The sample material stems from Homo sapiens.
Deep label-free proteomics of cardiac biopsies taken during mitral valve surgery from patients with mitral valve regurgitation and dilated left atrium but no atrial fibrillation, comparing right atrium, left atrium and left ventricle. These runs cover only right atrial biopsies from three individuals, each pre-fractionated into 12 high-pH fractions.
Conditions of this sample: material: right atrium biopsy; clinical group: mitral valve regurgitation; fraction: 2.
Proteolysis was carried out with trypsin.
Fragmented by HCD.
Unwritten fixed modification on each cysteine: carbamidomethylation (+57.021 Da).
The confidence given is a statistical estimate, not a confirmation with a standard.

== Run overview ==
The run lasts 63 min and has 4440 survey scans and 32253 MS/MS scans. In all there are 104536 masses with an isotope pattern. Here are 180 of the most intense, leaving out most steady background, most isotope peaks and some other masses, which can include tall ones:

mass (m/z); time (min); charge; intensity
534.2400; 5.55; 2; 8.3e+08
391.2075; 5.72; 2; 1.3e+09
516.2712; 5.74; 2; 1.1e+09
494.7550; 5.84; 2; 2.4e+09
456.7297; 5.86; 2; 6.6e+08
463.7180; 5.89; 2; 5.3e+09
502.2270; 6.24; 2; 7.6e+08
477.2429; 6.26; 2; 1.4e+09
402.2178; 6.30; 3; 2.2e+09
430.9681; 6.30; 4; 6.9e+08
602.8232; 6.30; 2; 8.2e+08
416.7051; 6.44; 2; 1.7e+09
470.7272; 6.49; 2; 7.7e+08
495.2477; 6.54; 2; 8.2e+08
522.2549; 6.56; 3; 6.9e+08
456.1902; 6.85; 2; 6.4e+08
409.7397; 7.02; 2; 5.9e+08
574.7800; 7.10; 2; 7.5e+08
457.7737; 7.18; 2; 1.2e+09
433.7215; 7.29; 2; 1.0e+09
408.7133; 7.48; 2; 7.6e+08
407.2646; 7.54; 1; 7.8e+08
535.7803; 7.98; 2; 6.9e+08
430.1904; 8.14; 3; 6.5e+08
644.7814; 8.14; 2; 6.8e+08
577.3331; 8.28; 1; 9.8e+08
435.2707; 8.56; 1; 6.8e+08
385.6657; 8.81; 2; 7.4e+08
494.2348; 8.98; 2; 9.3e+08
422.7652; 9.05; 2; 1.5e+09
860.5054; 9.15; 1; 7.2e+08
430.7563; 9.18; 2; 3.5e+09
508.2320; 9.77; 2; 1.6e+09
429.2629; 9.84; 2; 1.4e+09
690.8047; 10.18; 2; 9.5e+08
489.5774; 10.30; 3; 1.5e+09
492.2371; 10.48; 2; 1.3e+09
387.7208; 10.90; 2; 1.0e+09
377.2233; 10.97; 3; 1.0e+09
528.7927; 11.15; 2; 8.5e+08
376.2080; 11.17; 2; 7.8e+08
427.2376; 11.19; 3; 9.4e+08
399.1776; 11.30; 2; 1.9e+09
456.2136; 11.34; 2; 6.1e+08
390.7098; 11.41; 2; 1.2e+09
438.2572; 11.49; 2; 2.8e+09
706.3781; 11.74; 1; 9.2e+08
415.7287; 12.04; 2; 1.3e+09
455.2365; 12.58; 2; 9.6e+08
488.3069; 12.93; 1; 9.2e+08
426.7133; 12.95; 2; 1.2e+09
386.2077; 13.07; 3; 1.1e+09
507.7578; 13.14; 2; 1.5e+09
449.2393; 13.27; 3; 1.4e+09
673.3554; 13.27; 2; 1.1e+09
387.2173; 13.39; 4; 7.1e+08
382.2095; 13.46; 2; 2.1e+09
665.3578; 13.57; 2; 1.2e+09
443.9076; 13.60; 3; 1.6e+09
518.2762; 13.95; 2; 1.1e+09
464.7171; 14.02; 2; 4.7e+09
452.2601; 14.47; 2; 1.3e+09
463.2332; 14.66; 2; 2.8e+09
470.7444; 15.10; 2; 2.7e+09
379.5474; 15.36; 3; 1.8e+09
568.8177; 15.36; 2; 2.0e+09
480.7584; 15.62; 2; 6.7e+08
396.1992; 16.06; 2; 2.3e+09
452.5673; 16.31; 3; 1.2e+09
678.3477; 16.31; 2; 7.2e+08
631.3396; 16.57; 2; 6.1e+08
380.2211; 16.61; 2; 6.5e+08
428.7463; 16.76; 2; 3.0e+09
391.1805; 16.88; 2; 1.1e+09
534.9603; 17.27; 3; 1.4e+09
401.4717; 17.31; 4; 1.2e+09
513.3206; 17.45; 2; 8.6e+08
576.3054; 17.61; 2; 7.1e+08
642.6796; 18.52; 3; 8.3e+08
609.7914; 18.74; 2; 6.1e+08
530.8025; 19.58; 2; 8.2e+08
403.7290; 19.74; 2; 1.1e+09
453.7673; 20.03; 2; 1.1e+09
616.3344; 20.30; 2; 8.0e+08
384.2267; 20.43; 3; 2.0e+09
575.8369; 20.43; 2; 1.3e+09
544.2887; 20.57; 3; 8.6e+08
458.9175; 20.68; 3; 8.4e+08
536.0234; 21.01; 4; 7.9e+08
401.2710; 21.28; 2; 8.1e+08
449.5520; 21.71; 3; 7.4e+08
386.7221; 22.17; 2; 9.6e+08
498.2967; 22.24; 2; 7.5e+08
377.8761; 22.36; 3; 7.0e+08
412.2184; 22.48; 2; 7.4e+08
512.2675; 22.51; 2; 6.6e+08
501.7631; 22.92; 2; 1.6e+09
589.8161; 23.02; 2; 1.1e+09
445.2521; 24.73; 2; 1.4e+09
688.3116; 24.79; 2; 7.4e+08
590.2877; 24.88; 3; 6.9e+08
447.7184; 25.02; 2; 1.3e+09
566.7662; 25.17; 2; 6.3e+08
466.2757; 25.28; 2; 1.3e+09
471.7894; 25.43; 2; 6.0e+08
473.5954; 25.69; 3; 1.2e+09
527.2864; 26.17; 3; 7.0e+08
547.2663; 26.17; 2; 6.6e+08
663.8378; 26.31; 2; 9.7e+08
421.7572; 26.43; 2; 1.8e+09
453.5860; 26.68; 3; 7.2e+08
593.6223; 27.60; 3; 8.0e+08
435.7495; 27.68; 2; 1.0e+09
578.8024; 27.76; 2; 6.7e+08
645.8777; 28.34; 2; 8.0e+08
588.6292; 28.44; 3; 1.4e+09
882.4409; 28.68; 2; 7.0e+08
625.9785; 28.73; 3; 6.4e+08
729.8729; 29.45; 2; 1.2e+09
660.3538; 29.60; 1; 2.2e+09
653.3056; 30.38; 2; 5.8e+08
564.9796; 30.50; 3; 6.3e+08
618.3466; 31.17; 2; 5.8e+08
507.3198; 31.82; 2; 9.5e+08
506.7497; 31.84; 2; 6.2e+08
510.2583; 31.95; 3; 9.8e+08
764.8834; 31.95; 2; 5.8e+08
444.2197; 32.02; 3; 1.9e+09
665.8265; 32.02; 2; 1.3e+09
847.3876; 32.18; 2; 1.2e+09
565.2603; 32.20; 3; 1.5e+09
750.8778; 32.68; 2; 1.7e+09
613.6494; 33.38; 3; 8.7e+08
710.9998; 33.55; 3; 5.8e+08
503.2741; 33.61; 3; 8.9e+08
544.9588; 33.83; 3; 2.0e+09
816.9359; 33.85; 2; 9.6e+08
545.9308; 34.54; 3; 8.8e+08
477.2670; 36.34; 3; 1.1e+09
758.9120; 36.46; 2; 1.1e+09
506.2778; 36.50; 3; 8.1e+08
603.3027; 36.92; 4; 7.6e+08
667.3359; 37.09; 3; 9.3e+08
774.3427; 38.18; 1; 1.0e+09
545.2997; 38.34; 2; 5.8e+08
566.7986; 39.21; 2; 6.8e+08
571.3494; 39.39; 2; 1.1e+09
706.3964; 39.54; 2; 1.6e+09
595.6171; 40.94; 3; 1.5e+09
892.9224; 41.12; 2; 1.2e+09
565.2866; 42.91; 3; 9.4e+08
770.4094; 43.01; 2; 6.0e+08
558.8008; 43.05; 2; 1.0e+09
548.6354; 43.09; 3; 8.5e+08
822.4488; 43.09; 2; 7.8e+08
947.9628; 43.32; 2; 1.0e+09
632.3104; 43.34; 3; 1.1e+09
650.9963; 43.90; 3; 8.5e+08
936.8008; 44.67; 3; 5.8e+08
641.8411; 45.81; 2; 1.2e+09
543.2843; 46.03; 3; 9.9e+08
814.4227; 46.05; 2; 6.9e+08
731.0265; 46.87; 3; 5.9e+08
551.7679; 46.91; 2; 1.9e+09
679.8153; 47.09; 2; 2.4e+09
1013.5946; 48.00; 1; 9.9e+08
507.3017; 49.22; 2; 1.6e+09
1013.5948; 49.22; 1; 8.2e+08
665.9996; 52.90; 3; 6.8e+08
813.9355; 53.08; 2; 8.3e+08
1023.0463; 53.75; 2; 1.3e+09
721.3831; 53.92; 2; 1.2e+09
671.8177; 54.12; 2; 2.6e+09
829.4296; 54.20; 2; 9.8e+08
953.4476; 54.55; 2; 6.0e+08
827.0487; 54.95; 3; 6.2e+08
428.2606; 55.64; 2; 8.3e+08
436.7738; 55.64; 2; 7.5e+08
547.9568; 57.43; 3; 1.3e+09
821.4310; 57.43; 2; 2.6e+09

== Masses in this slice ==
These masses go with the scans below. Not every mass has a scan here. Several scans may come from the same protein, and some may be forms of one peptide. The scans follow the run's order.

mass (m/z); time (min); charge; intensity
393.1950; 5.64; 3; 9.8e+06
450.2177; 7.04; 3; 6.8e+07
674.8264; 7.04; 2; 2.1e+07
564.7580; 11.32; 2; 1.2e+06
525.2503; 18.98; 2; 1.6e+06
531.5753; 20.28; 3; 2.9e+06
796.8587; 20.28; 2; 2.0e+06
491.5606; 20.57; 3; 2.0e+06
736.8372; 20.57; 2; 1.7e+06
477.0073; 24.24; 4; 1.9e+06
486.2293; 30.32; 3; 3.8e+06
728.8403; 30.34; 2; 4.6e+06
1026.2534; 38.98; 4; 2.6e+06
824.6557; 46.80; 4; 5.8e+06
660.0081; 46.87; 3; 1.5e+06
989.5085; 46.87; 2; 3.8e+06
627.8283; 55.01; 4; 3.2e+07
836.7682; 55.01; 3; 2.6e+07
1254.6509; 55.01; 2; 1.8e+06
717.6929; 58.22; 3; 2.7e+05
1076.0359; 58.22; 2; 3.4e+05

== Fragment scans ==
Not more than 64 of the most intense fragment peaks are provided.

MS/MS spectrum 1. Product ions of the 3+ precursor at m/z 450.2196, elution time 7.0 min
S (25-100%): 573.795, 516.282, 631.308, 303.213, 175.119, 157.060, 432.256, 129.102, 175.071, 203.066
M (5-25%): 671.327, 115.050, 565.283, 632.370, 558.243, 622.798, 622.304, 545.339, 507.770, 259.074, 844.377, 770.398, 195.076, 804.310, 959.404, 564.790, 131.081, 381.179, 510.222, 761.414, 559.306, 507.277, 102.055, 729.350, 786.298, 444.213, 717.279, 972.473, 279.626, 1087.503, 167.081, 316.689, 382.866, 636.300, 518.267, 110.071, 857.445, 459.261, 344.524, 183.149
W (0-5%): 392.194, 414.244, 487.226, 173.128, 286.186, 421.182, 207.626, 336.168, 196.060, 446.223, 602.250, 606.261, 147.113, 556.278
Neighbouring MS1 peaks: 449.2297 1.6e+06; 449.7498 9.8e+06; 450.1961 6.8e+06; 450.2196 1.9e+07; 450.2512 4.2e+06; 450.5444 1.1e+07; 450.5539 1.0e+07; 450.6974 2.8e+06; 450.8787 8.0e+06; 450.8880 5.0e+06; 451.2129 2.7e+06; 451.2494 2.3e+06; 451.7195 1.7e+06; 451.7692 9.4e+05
Peptide: SDDNRESLEKR (confidence 99%)
Fragment ions: 573.795 -> y9^2 | 516.282 -> y8^2 | 631.308 -> y10^2 | 303.213 -> y2 | 175.119 -> y1 | 432.256 -> y3 | 175.071 -> a2 | 203.066 -> b2 | 565.283 -> y9-NH3^2 | 632.370 -> y5 | 622.798 -> y10-NH3^2 | 622.304 -> y10-H2O^2 | 545.339 -> y4 | 507.770 -> y8-NH3^2 | 804.310 -> b7 | 564.790 -> y9-H2O^2 | 761.414 -> y6 | 507.277 -> y8-H2O^2 | 102.055 -> Imm-E | 786.298 -> b7-H2O | 444.213 -> prec-H2O^3 | 717.279 -> b6 | 316.689 -> y5^2 | 382.866 -> y9^3 | 459.261 -> y7^2 | 344.524 -> y8^3 | 414.244 -> y3-H2O | 487.226 -> int(NRES) | 286.186 -> y2-NH3 | 207.626 -> y3-H2O^2

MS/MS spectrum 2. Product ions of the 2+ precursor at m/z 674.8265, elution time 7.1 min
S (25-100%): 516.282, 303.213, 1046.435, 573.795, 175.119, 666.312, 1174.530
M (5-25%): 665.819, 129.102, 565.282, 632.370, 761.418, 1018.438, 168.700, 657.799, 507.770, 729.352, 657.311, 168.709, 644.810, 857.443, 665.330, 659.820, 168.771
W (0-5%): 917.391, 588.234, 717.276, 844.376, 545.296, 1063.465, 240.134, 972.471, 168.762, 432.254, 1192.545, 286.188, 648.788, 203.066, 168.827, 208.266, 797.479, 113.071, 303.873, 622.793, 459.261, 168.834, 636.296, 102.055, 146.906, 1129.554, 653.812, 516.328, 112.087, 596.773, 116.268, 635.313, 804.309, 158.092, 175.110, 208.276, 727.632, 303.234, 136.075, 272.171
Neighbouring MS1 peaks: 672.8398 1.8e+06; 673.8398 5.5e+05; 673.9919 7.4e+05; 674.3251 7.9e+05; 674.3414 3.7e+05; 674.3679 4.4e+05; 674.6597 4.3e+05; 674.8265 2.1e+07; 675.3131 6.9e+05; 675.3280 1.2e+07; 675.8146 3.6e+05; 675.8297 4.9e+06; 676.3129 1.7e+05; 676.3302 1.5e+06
The same neutral mass as scan 1, at another charge and at about the same time. Shared peaks include that scan's y1, y2, y3, y5, y6, y7^2, y8^2 and y9^2.
Peptide: SDDNRESLEKR (confidence 99%)
Fragment ions: 516.282 -> y8^2 | 303.213 -> y2 | 1046.435 -> b9 | 573.795 -> y9^2 | 175.119 -> y1 | 666.312 -> prec-NH3^2 | 1174.530 -> b10 | 665.819 -> prec-H2O^2 | 565.282 -> y9-NH3^2 | 632.370 -> y5 | 761.418 -> y6 | 1018.438 -> a9 | 507.770 -> y8-NH3^2 | 917.391 -> b8 | 588.234 -> b5 | 717.276 -> b6 | 432.254 -> y3 | 286.188 -> y2-NH3 | 203.066 -> b2 | 622.793 -> y10-NH3^2 | 459.261 -> y7^2 | 102.055 -> Imm-E | 1129.554 -> y9-NH3 | 112.087 -> Imm-R-NH3 | 804.309 -> b7 | 158.092 -> y1-NH3

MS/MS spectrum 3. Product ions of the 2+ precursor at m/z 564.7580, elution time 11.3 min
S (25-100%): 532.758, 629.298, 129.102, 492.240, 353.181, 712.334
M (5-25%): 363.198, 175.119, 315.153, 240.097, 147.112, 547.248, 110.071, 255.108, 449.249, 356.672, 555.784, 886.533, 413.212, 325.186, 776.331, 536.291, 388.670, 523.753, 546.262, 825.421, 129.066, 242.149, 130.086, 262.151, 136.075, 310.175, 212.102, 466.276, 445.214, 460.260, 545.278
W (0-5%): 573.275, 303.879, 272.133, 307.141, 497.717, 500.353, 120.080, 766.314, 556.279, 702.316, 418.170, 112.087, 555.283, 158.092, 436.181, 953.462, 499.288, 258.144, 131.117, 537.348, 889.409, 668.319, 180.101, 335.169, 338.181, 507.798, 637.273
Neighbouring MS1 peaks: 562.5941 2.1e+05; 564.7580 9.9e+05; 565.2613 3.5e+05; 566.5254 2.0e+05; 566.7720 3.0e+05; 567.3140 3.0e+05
Peptide: (pyro)-QQLM(ox)HETSR (confidence 99%)
Fragment ions: 532.758 -> prec-CH4SO^2 | 629.298 -> y5 | 492.240 -> y4 | 353.181 -> b3 | 712.334 -> y6-CH4SO | 363.198 -> y3 | 175.119 -> y1 | 315.153 -> y5^2 | 240.097 -> b2 | 110.071 -> Imm-H | 356.672 -> y6-CH4SO^2 | 413.212 -> y7-CH4SO^2 | 325.186 -> a3 | 776.331 -> y6 | 388.670 -> y6^2 | 825.421 -> y7-CH4SO | 262.151 -> y2 | 212.102 -> a2 | 445.214 -> y7^2 | 573.275 -> b5-CH4SO | 766.314 -> b6 | 702.316 -> b6-CH4SO | 112.087 -> Imm-R-NH3 | 158.092 -> y1-NH3 | 889.409 -> y7 | 335.169 -> b3-H2O | 637.273 -> b5

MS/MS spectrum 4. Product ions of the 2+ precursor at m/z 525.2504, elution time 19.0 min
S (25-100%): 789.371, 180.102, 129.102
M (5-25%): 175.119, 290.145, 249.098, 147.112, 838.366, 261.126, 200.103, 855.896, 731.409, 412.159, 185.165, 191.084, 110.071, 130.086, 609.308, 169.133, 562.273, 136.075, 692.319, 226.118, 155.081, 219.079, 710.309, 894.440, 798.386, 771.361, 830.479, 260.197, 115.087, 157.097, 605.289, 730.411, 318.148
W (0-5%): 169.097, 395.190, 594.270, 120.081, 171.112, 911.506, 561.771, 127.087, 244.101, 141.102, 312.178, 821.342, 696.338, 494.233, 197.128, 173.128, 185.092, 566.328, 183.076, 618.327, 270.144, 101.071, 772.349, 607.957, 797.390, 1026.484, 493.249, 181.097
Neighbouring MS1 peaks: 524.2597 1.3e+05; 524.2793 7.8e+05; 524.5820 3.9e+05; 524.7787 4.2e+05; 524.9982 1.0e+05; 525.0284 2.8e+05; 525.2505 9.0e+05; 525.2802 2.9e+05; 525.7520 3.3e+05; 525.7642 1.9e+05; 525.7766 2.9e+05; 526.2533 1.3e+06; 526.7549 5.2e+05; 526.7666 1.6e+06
Peptide: IM(ox)PSSLDDR (confidence 99%)
Fragment ions: 789.371 -> y7 | 175.119 -> y1 | 290.145 -> y2 | 261.126 -> b2 | 692.319 -> y6 | 771.361 -> y7-H2O | 605.289 -> y5 | 395.190 -> y7^2 | 197.128 -> b2-CH4SO | 772.349 -> y7-NH3 | 493.249 -> prec-CH4SO^2

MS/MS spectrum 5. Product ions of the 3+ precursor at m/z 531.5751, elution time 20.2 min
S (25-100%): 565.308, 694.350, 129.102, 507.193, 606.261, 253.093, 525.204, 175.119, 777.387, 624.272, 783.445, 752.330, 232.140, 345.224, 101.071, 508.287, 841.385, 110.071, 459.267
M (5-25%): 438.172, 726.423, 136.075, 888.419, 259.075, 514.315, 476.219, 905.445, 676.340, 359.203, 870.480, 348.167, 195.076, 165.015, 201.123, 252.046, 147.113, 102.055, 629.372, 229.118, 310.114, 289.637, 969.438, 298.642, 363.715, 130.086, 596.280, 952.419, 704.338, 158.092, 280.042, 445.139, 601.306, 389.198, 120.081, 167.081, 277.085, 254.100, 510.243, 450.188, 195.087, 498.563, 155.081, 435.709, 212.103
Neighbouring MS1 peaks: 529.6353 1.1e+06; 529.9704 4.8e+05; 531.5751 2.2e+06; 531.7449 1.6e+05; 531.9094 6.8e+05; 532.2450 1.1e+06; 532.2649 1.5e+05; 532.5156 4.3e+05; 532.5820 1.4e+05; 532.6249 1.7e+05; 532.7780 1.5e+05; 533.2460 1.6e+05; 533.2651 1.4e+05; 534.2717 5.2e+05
Peptide: DHGQSVQM(ox)EGYLGR (confidence 99%)
Fragment ions: 565.308 -> y5 | 694.350 -> y6 | 507.193 -> b5-H2O | 606.261 -> b6-H2O | 253.093 -> b2 | 525.204 -> b5 | 175.119 -> y1 | 777.387 -> y7-CH4SO | 624.272 -> b6 | 752.330 -> b7 | 232.140 -> y2 | 345.224 -> y3 | 101.071 -> Imm-Q | 508.287 -> y4 | 841.385 -> y7 | 110.071 -> Imm-H | 438.172 -> b4 | 136.075 -> Imm-Y | 259.075 -> int(M(ox)E-H2O) | 476.219 -> y8-H2O^2 | 905.445 -> y8-CH4SO | 676.340 -> y6-H2O | 102.055 -> Imm-E | 310.114 -> b3 | 969.438 -> y8 | 596.280 -> a6 | 952.419 -> y8-NH3 | 158.092 -> y1-NH3 | 277.085 -> int(M(ox)E) | 254.100 -> b5-H2O^2 | 510.243 -> prec-CH4SO^3 | 450.188 -> b8^2 | 195.087 -> int(HG)

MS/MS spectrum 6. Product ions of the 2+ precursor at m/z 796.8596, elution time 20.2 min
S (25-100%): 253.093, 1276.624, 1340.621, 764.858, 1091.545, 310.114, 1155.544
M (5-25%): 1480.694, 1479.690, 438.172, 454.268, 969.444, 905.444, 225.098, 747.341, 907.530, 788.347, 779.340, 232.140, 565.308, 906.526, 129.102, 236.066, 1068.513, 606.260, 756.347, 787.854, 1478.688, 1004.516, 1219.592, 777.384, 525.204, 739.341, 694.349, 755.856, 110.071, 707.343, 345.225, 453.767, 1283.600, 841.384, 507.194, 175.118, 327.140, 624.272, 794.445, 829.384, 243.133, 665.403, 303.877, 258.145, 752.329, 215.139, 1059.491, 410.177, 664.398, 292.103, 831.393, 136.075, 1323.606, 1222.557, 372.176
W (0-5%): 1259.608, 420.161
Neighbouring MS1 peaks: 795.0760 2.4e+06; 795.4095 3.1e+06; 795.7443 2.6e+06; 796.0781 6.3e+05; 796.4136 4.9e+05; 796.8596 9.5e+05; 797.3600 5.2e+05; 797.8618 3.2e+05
Same neutral mass as scan 5, at another charge and at about the same time. Recurring here: that scan's b7, y1, y2, y3, y5, y6, y7 and y8.
Peptide: DHGQSVQM(ox)EGYLGR (confidence 99%)
Fragment ions: 253.093 -> b2 | 1276.624 -> y12-CH4SO | 1340.621 -> y12 | 764.858 -> prec-CH4SO^2 | 1091.545 -> y10-CH4SO | 310.114 -> b3 | 1155.544 -> y10 | 438.172 -> b4 | 969.444 -> y8 | 905.444 -> y8-CH4SO | 225.098 -> a2 | 788.347 -> prec-NH3^2 | 232.140 -> y2 | 565.308 -> y5 | 1068.513 -> y9 | 606.260 -> b6-H2O | 787.854 -> prec-H2O^2 | 1004.516 -> y9-CH4SO | 777.384 -> y7-CH4SO | 525.204 -> b5 | 739.341 -> y13^2 | 694.349 -> y6 | 110.071 -> Imm-H | 707.343 -> y13-CH4SO^2 | 345.225 -> y3 | 1283.600 -> y11 | 841.384 -> y7 | 507.194 -> b5-H2O | 175.118 -> y1 | 624.272 -> b6 | 752.329 -> b7 | 410.177 -> a4 | 292.103 -> b3-H2O | 136.075 -> Imm-Y | 1323.606 -> y12-NH3 | 420.161 -> b4-H2O

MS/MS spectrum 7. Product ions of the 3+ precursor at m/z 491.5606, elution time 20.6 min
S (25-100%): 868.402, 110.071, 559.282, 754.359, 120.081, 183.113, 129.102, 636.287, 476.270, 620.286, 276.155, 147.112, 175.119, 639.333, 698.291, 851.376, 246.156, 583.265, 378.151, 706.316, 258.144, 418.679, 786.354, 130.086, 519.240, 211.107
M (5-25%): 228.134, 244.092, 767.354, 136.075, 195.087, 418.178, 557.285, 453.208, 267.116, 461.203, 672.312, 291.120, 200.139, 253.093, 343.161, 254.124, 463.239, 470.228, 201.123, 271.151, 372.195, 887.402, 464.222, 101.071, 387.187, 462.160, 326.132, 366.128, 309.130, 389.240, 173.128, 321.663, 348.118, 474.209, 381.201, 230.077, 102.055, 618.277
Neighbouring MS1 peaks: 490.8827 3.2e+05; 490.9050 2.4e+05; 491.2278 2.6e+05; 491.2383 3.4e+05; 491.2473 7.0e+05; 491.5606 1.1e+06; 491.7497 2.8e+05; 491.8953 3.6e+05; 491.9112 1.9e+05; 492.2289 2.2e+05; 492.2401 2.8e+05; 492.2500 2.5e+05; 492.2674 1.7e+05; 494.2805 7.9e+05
Peptide: SRVTDM(ox)FTDQEK (confidence 99%)
Fragment ions: 559.282 -> b5 | 120.081 -> Imm-F | 129.102 -> y1-H2O | 620.286 -> y5 | 276.155 -> y2 | 147.112 -> y1 | 706.316 -> b6 | 258.144 -> y2-H2O | 418.679 -> b7-NH3^2 | 130.086 -> y1-NH3 | 519.240 -> y4 | 767.354 -> y6 | 470.228 -> prec-CH4SO^3 | 101.071 -> Imm-Q | 387.187 -> y3-NH3 | 102.055 -> Imm-E

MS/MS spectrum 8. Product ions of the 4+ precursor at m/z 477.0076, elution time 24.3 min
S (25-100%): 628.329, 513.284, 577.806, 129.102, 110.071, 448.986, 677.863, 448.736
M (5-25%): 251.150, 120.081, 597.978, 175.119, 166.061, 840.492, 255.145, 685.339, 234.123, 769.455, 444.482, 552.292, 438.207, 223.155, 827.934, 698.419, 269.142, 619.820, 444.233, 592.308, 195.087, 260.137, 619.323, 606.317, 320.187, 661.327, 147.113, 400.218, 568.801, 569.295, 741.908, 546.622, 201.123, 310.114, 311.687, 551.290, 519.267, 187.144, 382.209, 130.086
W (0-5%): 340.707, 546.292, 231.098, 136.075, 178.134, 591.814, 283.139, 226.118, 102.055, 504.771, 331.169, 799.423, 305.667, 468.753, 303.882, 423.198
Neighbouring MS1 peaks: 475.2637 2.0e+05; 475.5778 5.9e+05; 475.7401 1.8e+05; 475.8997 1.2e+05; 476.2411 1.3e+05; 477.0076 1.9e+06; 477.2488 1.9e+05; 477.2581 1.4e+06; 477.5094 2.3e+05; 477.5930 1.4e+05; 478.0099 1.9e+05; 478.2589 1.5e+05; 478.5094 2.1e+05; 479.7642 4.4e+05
Peptide: IHGDKVTEALRPFHER (confidence 99%)
Fragment ions: 628.329 -> y10^2 | 513.284 -> y8^2 | 577.806 -> y9^2 | 110.071 -> Imm-H | 448.986 -> y15^4 13C | 677.863 -> y11^2 | 448.736 -> y15^4 | 251.150 -> b2 | 120.081 -> Imm-F | 597.978 -> y15^3 | 175.119 -> y1 | 685.339 -> y5 | 552.292 -> y14^3 | 438.207 -> int(HGDK) | 223.155 -> a2 | 827.934 -> y14^2 | 619.820 -> y10-NH3^2 | 195.087 -> int(HG) | 619.323 -> y10-H2O^2 | 400.218 -> y13^4 | 568.801 -> y9-H2O^2 | 569.295 -> y9-NH3^2 | 741.908 -> y12^2 | 201.123 -> int(VT) | 310.114 -> int(HGD) | 551.290 -> b5 | 231.098 -> int(TE) | 102.055 -> Imm-E | 504.771 -> y8-NH3^2 | 799.423 -> y13^2 | 423.198 -> b4

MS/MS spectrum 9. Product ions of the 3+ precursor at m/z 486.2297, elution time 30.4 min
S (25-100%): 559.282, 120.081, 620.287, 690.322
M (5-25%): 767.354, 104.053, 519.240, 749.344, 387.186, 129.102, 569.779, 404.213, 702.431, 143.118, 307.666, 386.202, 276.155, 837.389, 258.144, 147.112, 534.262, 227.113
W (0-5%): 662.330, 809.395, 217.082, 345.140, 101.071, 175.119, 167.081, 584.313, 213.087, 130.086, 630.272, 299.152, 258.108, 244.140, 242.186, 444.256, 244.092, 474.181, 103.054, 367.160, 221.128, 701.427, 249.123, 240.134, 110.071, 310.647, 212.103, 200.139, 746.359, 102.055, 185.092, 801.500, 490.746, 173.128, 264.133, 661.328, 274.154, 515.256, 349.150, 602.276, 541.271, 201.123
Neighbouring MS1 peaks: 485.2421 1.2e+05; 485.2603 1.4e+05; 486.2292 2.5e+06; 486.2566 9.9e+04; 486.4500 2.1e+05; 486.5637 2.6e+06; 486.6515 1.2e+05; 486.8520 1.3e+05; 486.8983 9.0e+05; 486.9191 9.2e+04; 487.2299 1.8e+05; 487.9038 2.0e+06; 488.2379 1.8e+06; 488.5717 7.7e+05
Against scan 7, this peptide measures about 15.99 Da lighter. Recurring here: scan 7's b5, y1, y2, y4, y5 and y6. Moved by the same mass: scan 7's b6 to 690.322.
Peptide: SRVTDMFTDQEK (confidence 99%)
Fragment ions: 559.282 -> b5 | 120.081 -> Imm-F | 620.287 -> y5 | 690.322 -> b6 | 767.354 -> y6 | 104.053 -> Imm-M | 519.240 -> y4 | 749.344 -> y6-H2O | 387.186 -> y3-NH3 | 129.102 -> y1-H2O | 404.213 -> y3 | 386.202 -> y3-H2O | 276.155 -> y2 | 837.389 -> b7 | 258.144 -> y2-H2O | 147.112 -> y1 | 227.113 -> b2-NH3 | 662.330 -> a6 | 809.395 -> a7 | 217.082 -> int(TD) | 345.140 -> int(TDQ) | 101.071 -> Imm-Q | 130.086 -> y1-NH3 | 258.108 -> int(QE) | 244.140 -> b2 | 444.256 -> b4 | 244.092 -> int(DQ) | 474.181 -> int(TDQE) | 221.128 -> int(FT-CO) | 249.123 -> int(FT) | 310.647 -> y5^2 | 102.055 -> Imm-E | 173.128 -> int(VT-CO) | 602.276 -> y5-H2O | 541.271 -> b5-H2O | 201.123 -> int(VT)

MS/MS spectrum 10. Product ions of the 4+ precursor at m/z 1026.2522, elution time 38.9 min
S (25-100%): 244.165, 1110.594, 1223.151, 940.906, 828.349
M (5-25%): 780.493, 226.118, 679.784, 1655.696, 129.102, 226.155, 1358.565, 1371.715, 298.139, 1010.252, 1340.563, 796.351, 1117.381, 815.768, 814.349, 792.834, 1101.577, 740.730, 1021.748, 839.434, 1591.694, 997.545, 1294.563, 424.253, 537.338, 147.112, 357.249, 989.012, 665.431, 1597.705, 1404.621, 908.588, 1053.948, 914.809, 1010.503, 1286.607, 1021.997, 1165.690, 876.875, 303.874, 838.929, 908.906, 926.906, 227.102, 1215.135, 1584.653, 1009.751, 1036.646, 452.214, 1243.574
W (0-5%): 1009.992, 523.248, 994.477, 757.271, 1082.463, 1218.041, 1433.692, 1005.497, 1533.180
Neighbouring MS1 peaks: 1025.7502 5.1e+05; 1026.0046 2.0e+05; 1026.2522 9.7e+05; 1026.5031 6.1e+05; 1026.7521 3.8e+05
Peptide: GCTM(ox)GPHCAEKLPEAPQPEGPATSSSLQEQKPLNVIPK with an M+2 precursor (confidence 85%)
Fragment ions: 244.165 -> y2 | 1110.594 -> y21^2 | 1223.151 -> y23^2 | 940.906 -> b17^2 | 828.349 -> b15^2 | 780.493 -> y7 | 226.118 -> int(PQ) | 679.784 -> b12^2 | 1655.696 -> b15 | 129.102 -> y1-H2O | 226.155 -> y2-H2O | 1358.565 -> b12 | 1371.715 -> y26^2 | 298.139 -> int(PEA) | 1010.252 -> prec-CH4SO^4 13C2 | 1340.563 -> b12-H2O | 1117.381 -> b10 | 815.768 -> y23^3 | 792.834 -> b14^2 | 1101.577 -> y21-H2O^2 | 740.730 -> y21^3 | 1591.694 -> b15-CH4SO | 997.545 -> y19^2 | 1294.563 -> b12-CH4SO | 424.253 -> int(PLNV) | 537.338 -> int(PLNVI) | 147.112 -> y1 | 357.249 -> y3 | 908.588 -> y8 | 1053.948 -> b19^2 | 914.809 -> y26^3 | 1010.503 -> prec-CH4SO^4 13C3 | 1165.690 -> y10 | 876.875 -> b16^2 | 227.102 -> int(PE) | 1584.653 -> b14 | 1009.751 -> prec-CH4SO^4 | 1036.646 -> y9 | 452.214 -> int(PQPE) | 1009.992 -> prec-CH4SO^4 13C | 523.248 -> int(PEAPQ) | 757.271 -> b7 | 1082.463 -> b20^2

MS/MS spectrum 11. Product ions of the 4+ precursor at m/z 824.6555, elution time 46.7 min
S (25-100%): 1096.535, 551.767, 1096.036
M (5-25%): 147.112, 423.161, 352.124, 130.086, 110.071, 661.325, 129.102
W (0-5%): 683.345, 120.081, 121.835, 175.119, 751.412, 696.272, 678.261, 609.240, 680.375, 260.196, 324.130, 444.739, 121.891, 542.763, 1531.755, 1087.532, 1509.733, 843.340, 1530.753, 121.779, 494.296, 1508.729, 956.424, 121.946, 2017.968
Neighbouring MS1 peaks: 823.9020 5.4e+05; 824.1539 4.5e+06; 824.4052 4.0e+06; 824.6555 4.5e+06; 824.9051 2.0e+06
Peptide: not identified

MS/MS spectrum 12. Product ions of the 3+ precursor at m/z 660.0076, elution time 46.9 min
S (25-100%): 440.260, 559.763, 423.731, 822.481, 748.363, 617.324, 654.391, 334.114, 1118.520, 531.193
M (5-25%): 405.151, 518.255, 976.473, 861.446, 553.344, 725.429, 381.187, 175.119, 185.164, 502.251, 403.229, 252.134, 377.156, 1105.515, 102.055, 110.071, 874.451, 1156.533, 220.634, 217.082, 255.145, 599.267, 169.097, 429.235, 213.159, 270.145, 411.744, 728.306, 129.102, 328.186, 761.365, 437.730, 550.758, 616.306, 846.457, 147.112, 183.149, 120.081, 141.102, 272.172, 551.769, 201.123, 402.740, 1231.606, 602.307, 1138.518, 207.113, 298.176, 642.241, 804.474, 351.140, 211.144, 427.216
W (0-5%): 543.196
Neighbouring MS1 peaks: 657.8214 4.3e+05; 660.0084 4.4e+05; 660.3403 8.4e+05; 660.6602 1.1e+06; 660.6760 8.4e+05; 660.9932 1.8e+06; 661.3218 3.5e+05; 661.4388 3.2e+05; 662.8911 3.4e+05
Peptide: VLDTPLSEGDEPATLPAPR (confidence 99%)
Fragment ions: 440.260 -> y4 | 822.481 -> y8 | 654.391 -> y6 | 553.344 -> y5 | 725.429 -> y7 | 175.119 -> y1 | 185.164 -> a2 | 403.229 -> y8-NH3^2 | 252.134 -> int(PAT-H2O) | 102.055 -> Imm-E | 1156.533 -> b11 | 220.634 -> y4^2 | 255.145 -> y2-NH3 | 599.267 -> int(PLSEGD) | 429.235 -> b4 | 213.159 -> b2 | 270.145 -> int(PAT) | 411.744 -> y8^2 | 328.186 -> b3 | 272.172 -> y2 | 402.740 -> y8-H2O^2 | 1138.518 -> b11-H2O | 298.176 -> int(PLS) | 804.474 -> y8-H2O | 427.216 -> int(LDTP)

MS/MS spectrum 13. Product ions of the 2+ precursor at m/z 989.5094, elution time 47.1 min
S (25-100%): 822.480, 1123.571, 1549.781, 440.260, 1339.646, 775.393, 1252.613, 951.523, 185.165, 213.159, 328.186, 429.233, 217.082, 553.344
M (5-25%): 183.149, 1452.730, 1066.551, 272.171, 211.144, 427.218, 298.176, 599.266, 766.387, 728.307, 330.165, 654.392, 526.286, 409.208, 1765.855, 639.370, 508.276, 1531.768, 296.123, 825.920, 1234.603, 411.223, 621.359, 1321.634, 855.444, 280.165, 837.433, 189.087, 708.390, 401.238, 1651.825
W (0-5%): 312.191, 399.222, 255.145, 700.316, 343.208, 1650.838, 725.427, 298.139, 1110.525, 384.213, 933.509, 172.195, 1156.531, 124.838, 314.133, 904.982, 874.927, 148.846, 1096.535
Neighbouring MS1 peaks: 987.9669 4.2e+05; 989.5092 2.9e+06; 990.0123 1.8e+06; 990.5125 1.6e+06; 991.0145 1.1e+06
The same neutral mass as scan 12, at another charge and at about the same time. Shared peaks include that scan's b4, b11, y2, y4, y5, y6, y7 and y8.
Peptide: VLDTPLSEGDEPATLPAPR (confidence 99%)
Fragment ions: 822.480 -> y8 | 1123.571 -> y11 | 1549.781 -> y15 | 440.260 -> y4 | 1339.646 -> y13 | 775.393 -> y15^2 | 1252.613 -> y12 | 951.523 -> y9 | 185.165 -> a2 | 213.159 -> b2 | 328.186 -> b3 | 429.233 -> b4 | 217.082 -> int(DT) | 553.344 -> y5 | 183.149 -> int(PL-CO) | 1452.730 -> y14 | 1066.551 -> y10 | 272.171 -> y2 | 211.144 -> int(PL) | 427.218 -> int(LDTP) | 298.176 -> int(PLS) | 599.266 -> int(PLSEGD) | 766.387 -> y15-H2O^2 | 330.165 -> int(LDT) | 654.392 -> y6 | 526.286 -> b5 | 1765.855 -> y17 | 639.370 -> b6 | 508.276 -> b5-H2O | 1531.768 -> y15-H2O | 296.123 -> int(DTP-H2O) | 825.920 -> y16^2 | 1234.603 -> y12-H2O | 411.223 -> b4-H2O | 621.359 -> b6-H2O | 1321.634 -> y13-H2O | 855.444 -> b8 | 280.165 -> int(PLS-H2O) | 837.433 -> b8-H2O | 189.087 -> int(DT-CO) | 708.390 -> b7-H2O | 401.238 -> a4 | 312.191 -> int(TPL) | 399.222 -> int(TPLS) | 255.145 -> y2-NH3 | 343.208 -> y3 | 1650.838 -> y16 | 725.427 -> y7 | 298.139 -> int(EPA) | 933.509 -> y9-H2O | 1156.531 -> b11 | 314.133 -> int(DTP) | 874.927 -> y17-NH3^2

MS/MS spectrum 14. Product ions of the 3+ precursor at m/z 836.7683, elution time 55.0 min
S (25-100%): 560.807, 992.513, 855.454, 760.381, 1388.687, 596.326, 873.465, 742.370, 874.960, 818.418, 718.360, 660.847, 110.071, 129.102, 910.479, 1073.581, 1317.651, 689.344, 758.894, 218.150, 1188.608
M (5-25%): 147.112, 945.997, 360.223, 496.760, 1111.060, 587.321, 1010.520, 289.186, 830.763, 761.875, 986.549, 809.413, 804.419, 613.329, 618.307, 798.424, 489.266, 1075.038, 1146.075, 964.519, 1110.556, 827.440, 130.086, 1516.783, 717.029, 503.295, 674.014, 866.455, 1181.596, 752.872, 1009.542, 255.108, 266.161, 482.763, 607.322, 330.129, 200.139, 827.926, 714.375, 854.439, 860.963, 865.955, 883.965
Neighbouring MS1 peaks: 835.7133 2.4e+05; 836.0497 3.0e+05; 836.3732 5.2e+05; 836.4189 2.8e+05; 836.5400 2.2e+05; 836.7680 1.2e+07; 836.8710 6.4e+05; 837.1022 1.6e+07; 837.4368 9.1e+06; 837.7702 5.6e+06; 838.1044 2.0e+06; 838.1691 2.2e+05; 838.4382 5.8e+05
Peptide: DRVLEELHKAEDSLLAAEEAAAK (confidence 99%)
Fragment ions: 560.807 -> b9^2 | 992.513 -> b8 | 855.454 -> b7 | 760.381 -> y8 | 1388.687 -> y14 | 596.326 -> b10^2 | 873.465 -> y9 | 742.370 -> b6 | 874.960 -> b15^2 | 818.418 -> b14^2 | 718.360 -> b12^2 | 660.847 -> b11^2 | 110.071 -> Imm-H | 129.102 -> y1-H2O | 910.479 -> b16^2 | 1073.581 -> y11 | 1317.651 -> y13 | 689.344 -> y7 | 758.894 -> y15^2 | 218.150 -> y2 | 1188.608 -> y12 | 147.112 -> y1 | 945.997 -> b17^2 | 360.223 -> y4 | 496.760 -> b8^2 | 1111.060 -> b20^2 13C | 587.321 -> b10-H2O^2 | 1010.520 -> b18^2 | 289.186 -> y3 | 830.763 -> prec-H2O^3 | 761.875 -> b13^2 | 986.549 -> y10 | 809.413 -> b14-H2O^2 | 613.329 -> b5 | 618.307 -> y6 | 798.424 -> y22^3 | 489.266 -> y5 | 1075.038 -> b19^2 | 1146.075 -> b21^2 | 964.519 -> a8 | 1110.556 -> b20^2 | 130.086 -> y1-NH3 | 1516.783 -> y15 | 866.455 -> b15-NH3^2 | 1181.596 -> b22^2 | 752.872 -> b13-H2O^2 | 255.108 -> b2-NH3 | 266.161 -> int(HK) | 330.129 -> int(AEE) | 200.139 -> y2-H2O | 714.375 -> a6 | 865.955 -> b15-H2O^2 | 883.965 -> y17^2

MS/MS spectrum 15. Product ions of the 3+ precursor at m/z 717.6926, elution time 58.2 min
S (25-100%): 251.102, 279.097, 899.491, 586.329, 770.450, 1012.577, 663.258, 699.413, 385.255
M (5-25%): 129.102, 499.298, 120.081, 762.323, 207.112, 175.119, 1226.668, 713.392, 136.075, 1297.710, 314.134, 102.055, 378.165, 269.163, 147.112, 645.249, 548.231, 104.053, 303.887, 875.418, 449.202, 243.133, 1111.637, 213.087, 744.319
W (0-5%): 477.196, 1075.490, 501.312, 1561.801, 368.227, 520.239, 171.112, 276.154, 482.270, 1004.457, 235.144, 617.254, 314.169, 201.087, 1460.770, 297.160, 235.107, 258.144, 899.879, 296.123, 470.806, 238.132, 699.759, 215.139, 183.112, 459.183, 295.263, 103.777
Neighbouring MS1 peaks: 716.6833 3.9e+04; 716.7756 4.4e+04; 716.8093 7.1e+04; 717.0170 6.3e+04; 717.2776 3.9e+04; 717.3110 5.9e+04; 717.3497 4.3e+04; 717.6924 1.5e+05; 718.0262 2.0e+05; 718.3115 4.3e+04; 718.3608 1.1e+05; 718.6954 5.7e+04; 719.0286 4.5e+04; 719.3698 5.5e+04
Peptide: DYVPDTYADVIEALSNPIR (confidence 99%)
Fragment ions: 251.102 -> a2 | 279.097 -> b2 | 899.491 -> y8 | 586.329 -> y5 | 770.450 -> y7 | 1012.577 -> y9 | 663.258 -> int(PDTYAD) | 699.413 -> y6 | 385.255 -> y3 | 499.298 -> y4 | 207.112 -> int(YA-CO) | 175.119 -> y1 | 1226.668 -> y11 | 136.075 -> Imm-Y | 1297.710 -> y12 | 314.134 -> int(PDT) | 102.055 -> Imm-E | 378.165 -> b3 | 548.231 -> int(PDTYA) | 449.202 -> int(YADV) | 243.133 -> int(IE) | 1111.637 -> y10 | 213.087 -> int(PD) | 477.196 -> int(PDTY) | 368.227 -> y3-NH3 | 482.270 -> y4-NH3 | 314.169 -> int(IEA) | 201.087 -> int(EA) | 1460.770 -> y13 | 235.107 -> int(YA) | 296.123 -> int(PDT-H2O) | 215.139 -> int(IE-CO)

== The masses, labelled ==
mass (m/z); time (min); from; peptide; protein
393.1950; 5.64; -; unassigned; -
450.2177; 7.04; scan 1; SDDNRESLEKR; CMPK1
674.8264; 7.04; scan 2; SDDNRESLEKR; CMPK1
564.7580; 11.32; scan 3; (pyro)-QQLM(ox)HETSR; CCDC90B
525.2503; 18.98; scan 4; IM(ox)PSSLDDR; DOCK1
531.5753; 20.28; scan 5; DHGQSVQM(ox)EGYLGR; SPTB
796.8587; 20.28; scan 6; DHGQSVQM(ox)EGYLGR; SPTB
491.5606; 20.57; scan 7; SRVTDM(ox)FTDQEK; CCDC90B
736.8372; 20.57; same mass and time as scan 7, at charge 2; SRVTDM(ox)FTDQEK; CCDC90B
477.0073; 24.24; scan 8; IHGDKVTEALRPFHER; DOCK1
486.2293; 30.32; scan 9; SRVTDMFTDQEK; CCDC90B
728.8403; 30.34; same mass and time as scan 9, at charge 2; SRVTDMFTDQEK; CCDC90B
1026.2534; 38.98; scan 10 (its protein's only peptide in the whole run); GCTM(ox)GPHCAEKLPEAPQPEGPATSSSLQEQKPLNVIPK with an M+2 precursor; ITGB1BP2 (rests on one peptide)
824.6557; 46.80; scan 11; unassigned; -
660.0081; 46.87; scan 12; VLDTPLSEGDEPATLPAPR; SPTB
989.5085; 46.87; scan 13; VLDTPLSEGDEPATLPAPR; SPTB
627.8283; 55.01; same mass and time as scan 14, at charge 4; DRVLEELHKAEDSLLAAEEAAAK; TPM1
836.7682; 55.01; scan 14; DRVLEELHKAEDSLLAAEEAAAK; TPM1
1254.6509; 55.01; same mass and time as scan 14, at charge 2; DRVLEELHKAEDSLLAAEEAAAK; TPM1
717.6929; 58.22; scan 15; DYVPDTYADVIEALSNPIR; PLCB1
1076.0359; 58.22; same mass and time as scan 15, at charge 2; DYVPDTYADVIEALSNPIR; PLCB1

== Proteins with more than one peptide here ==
- Scans 3, 7 and 9: 2 peptides of Coiled-coil domain-containing protein 90B, mitochondrial (CCDC90B, Q9GZT6). These scans cover residues 153-161 and 175-186 of its 254 residues.
- Scans 4 and 8: 2 peptides of Dedicator of cytokinesis protein 1 (DOCK1, Q14185). These scans cover residues 1581-1596 and 1616-1624 of its 1865 residues.
- Scans 5, 6, 12 and 13: 2 peptides of Isoform 2 of Spectrin beta chain, erythrocytic (SPTB, P11277-2). These scans cover residues 2155-2187 of its 2328 residues.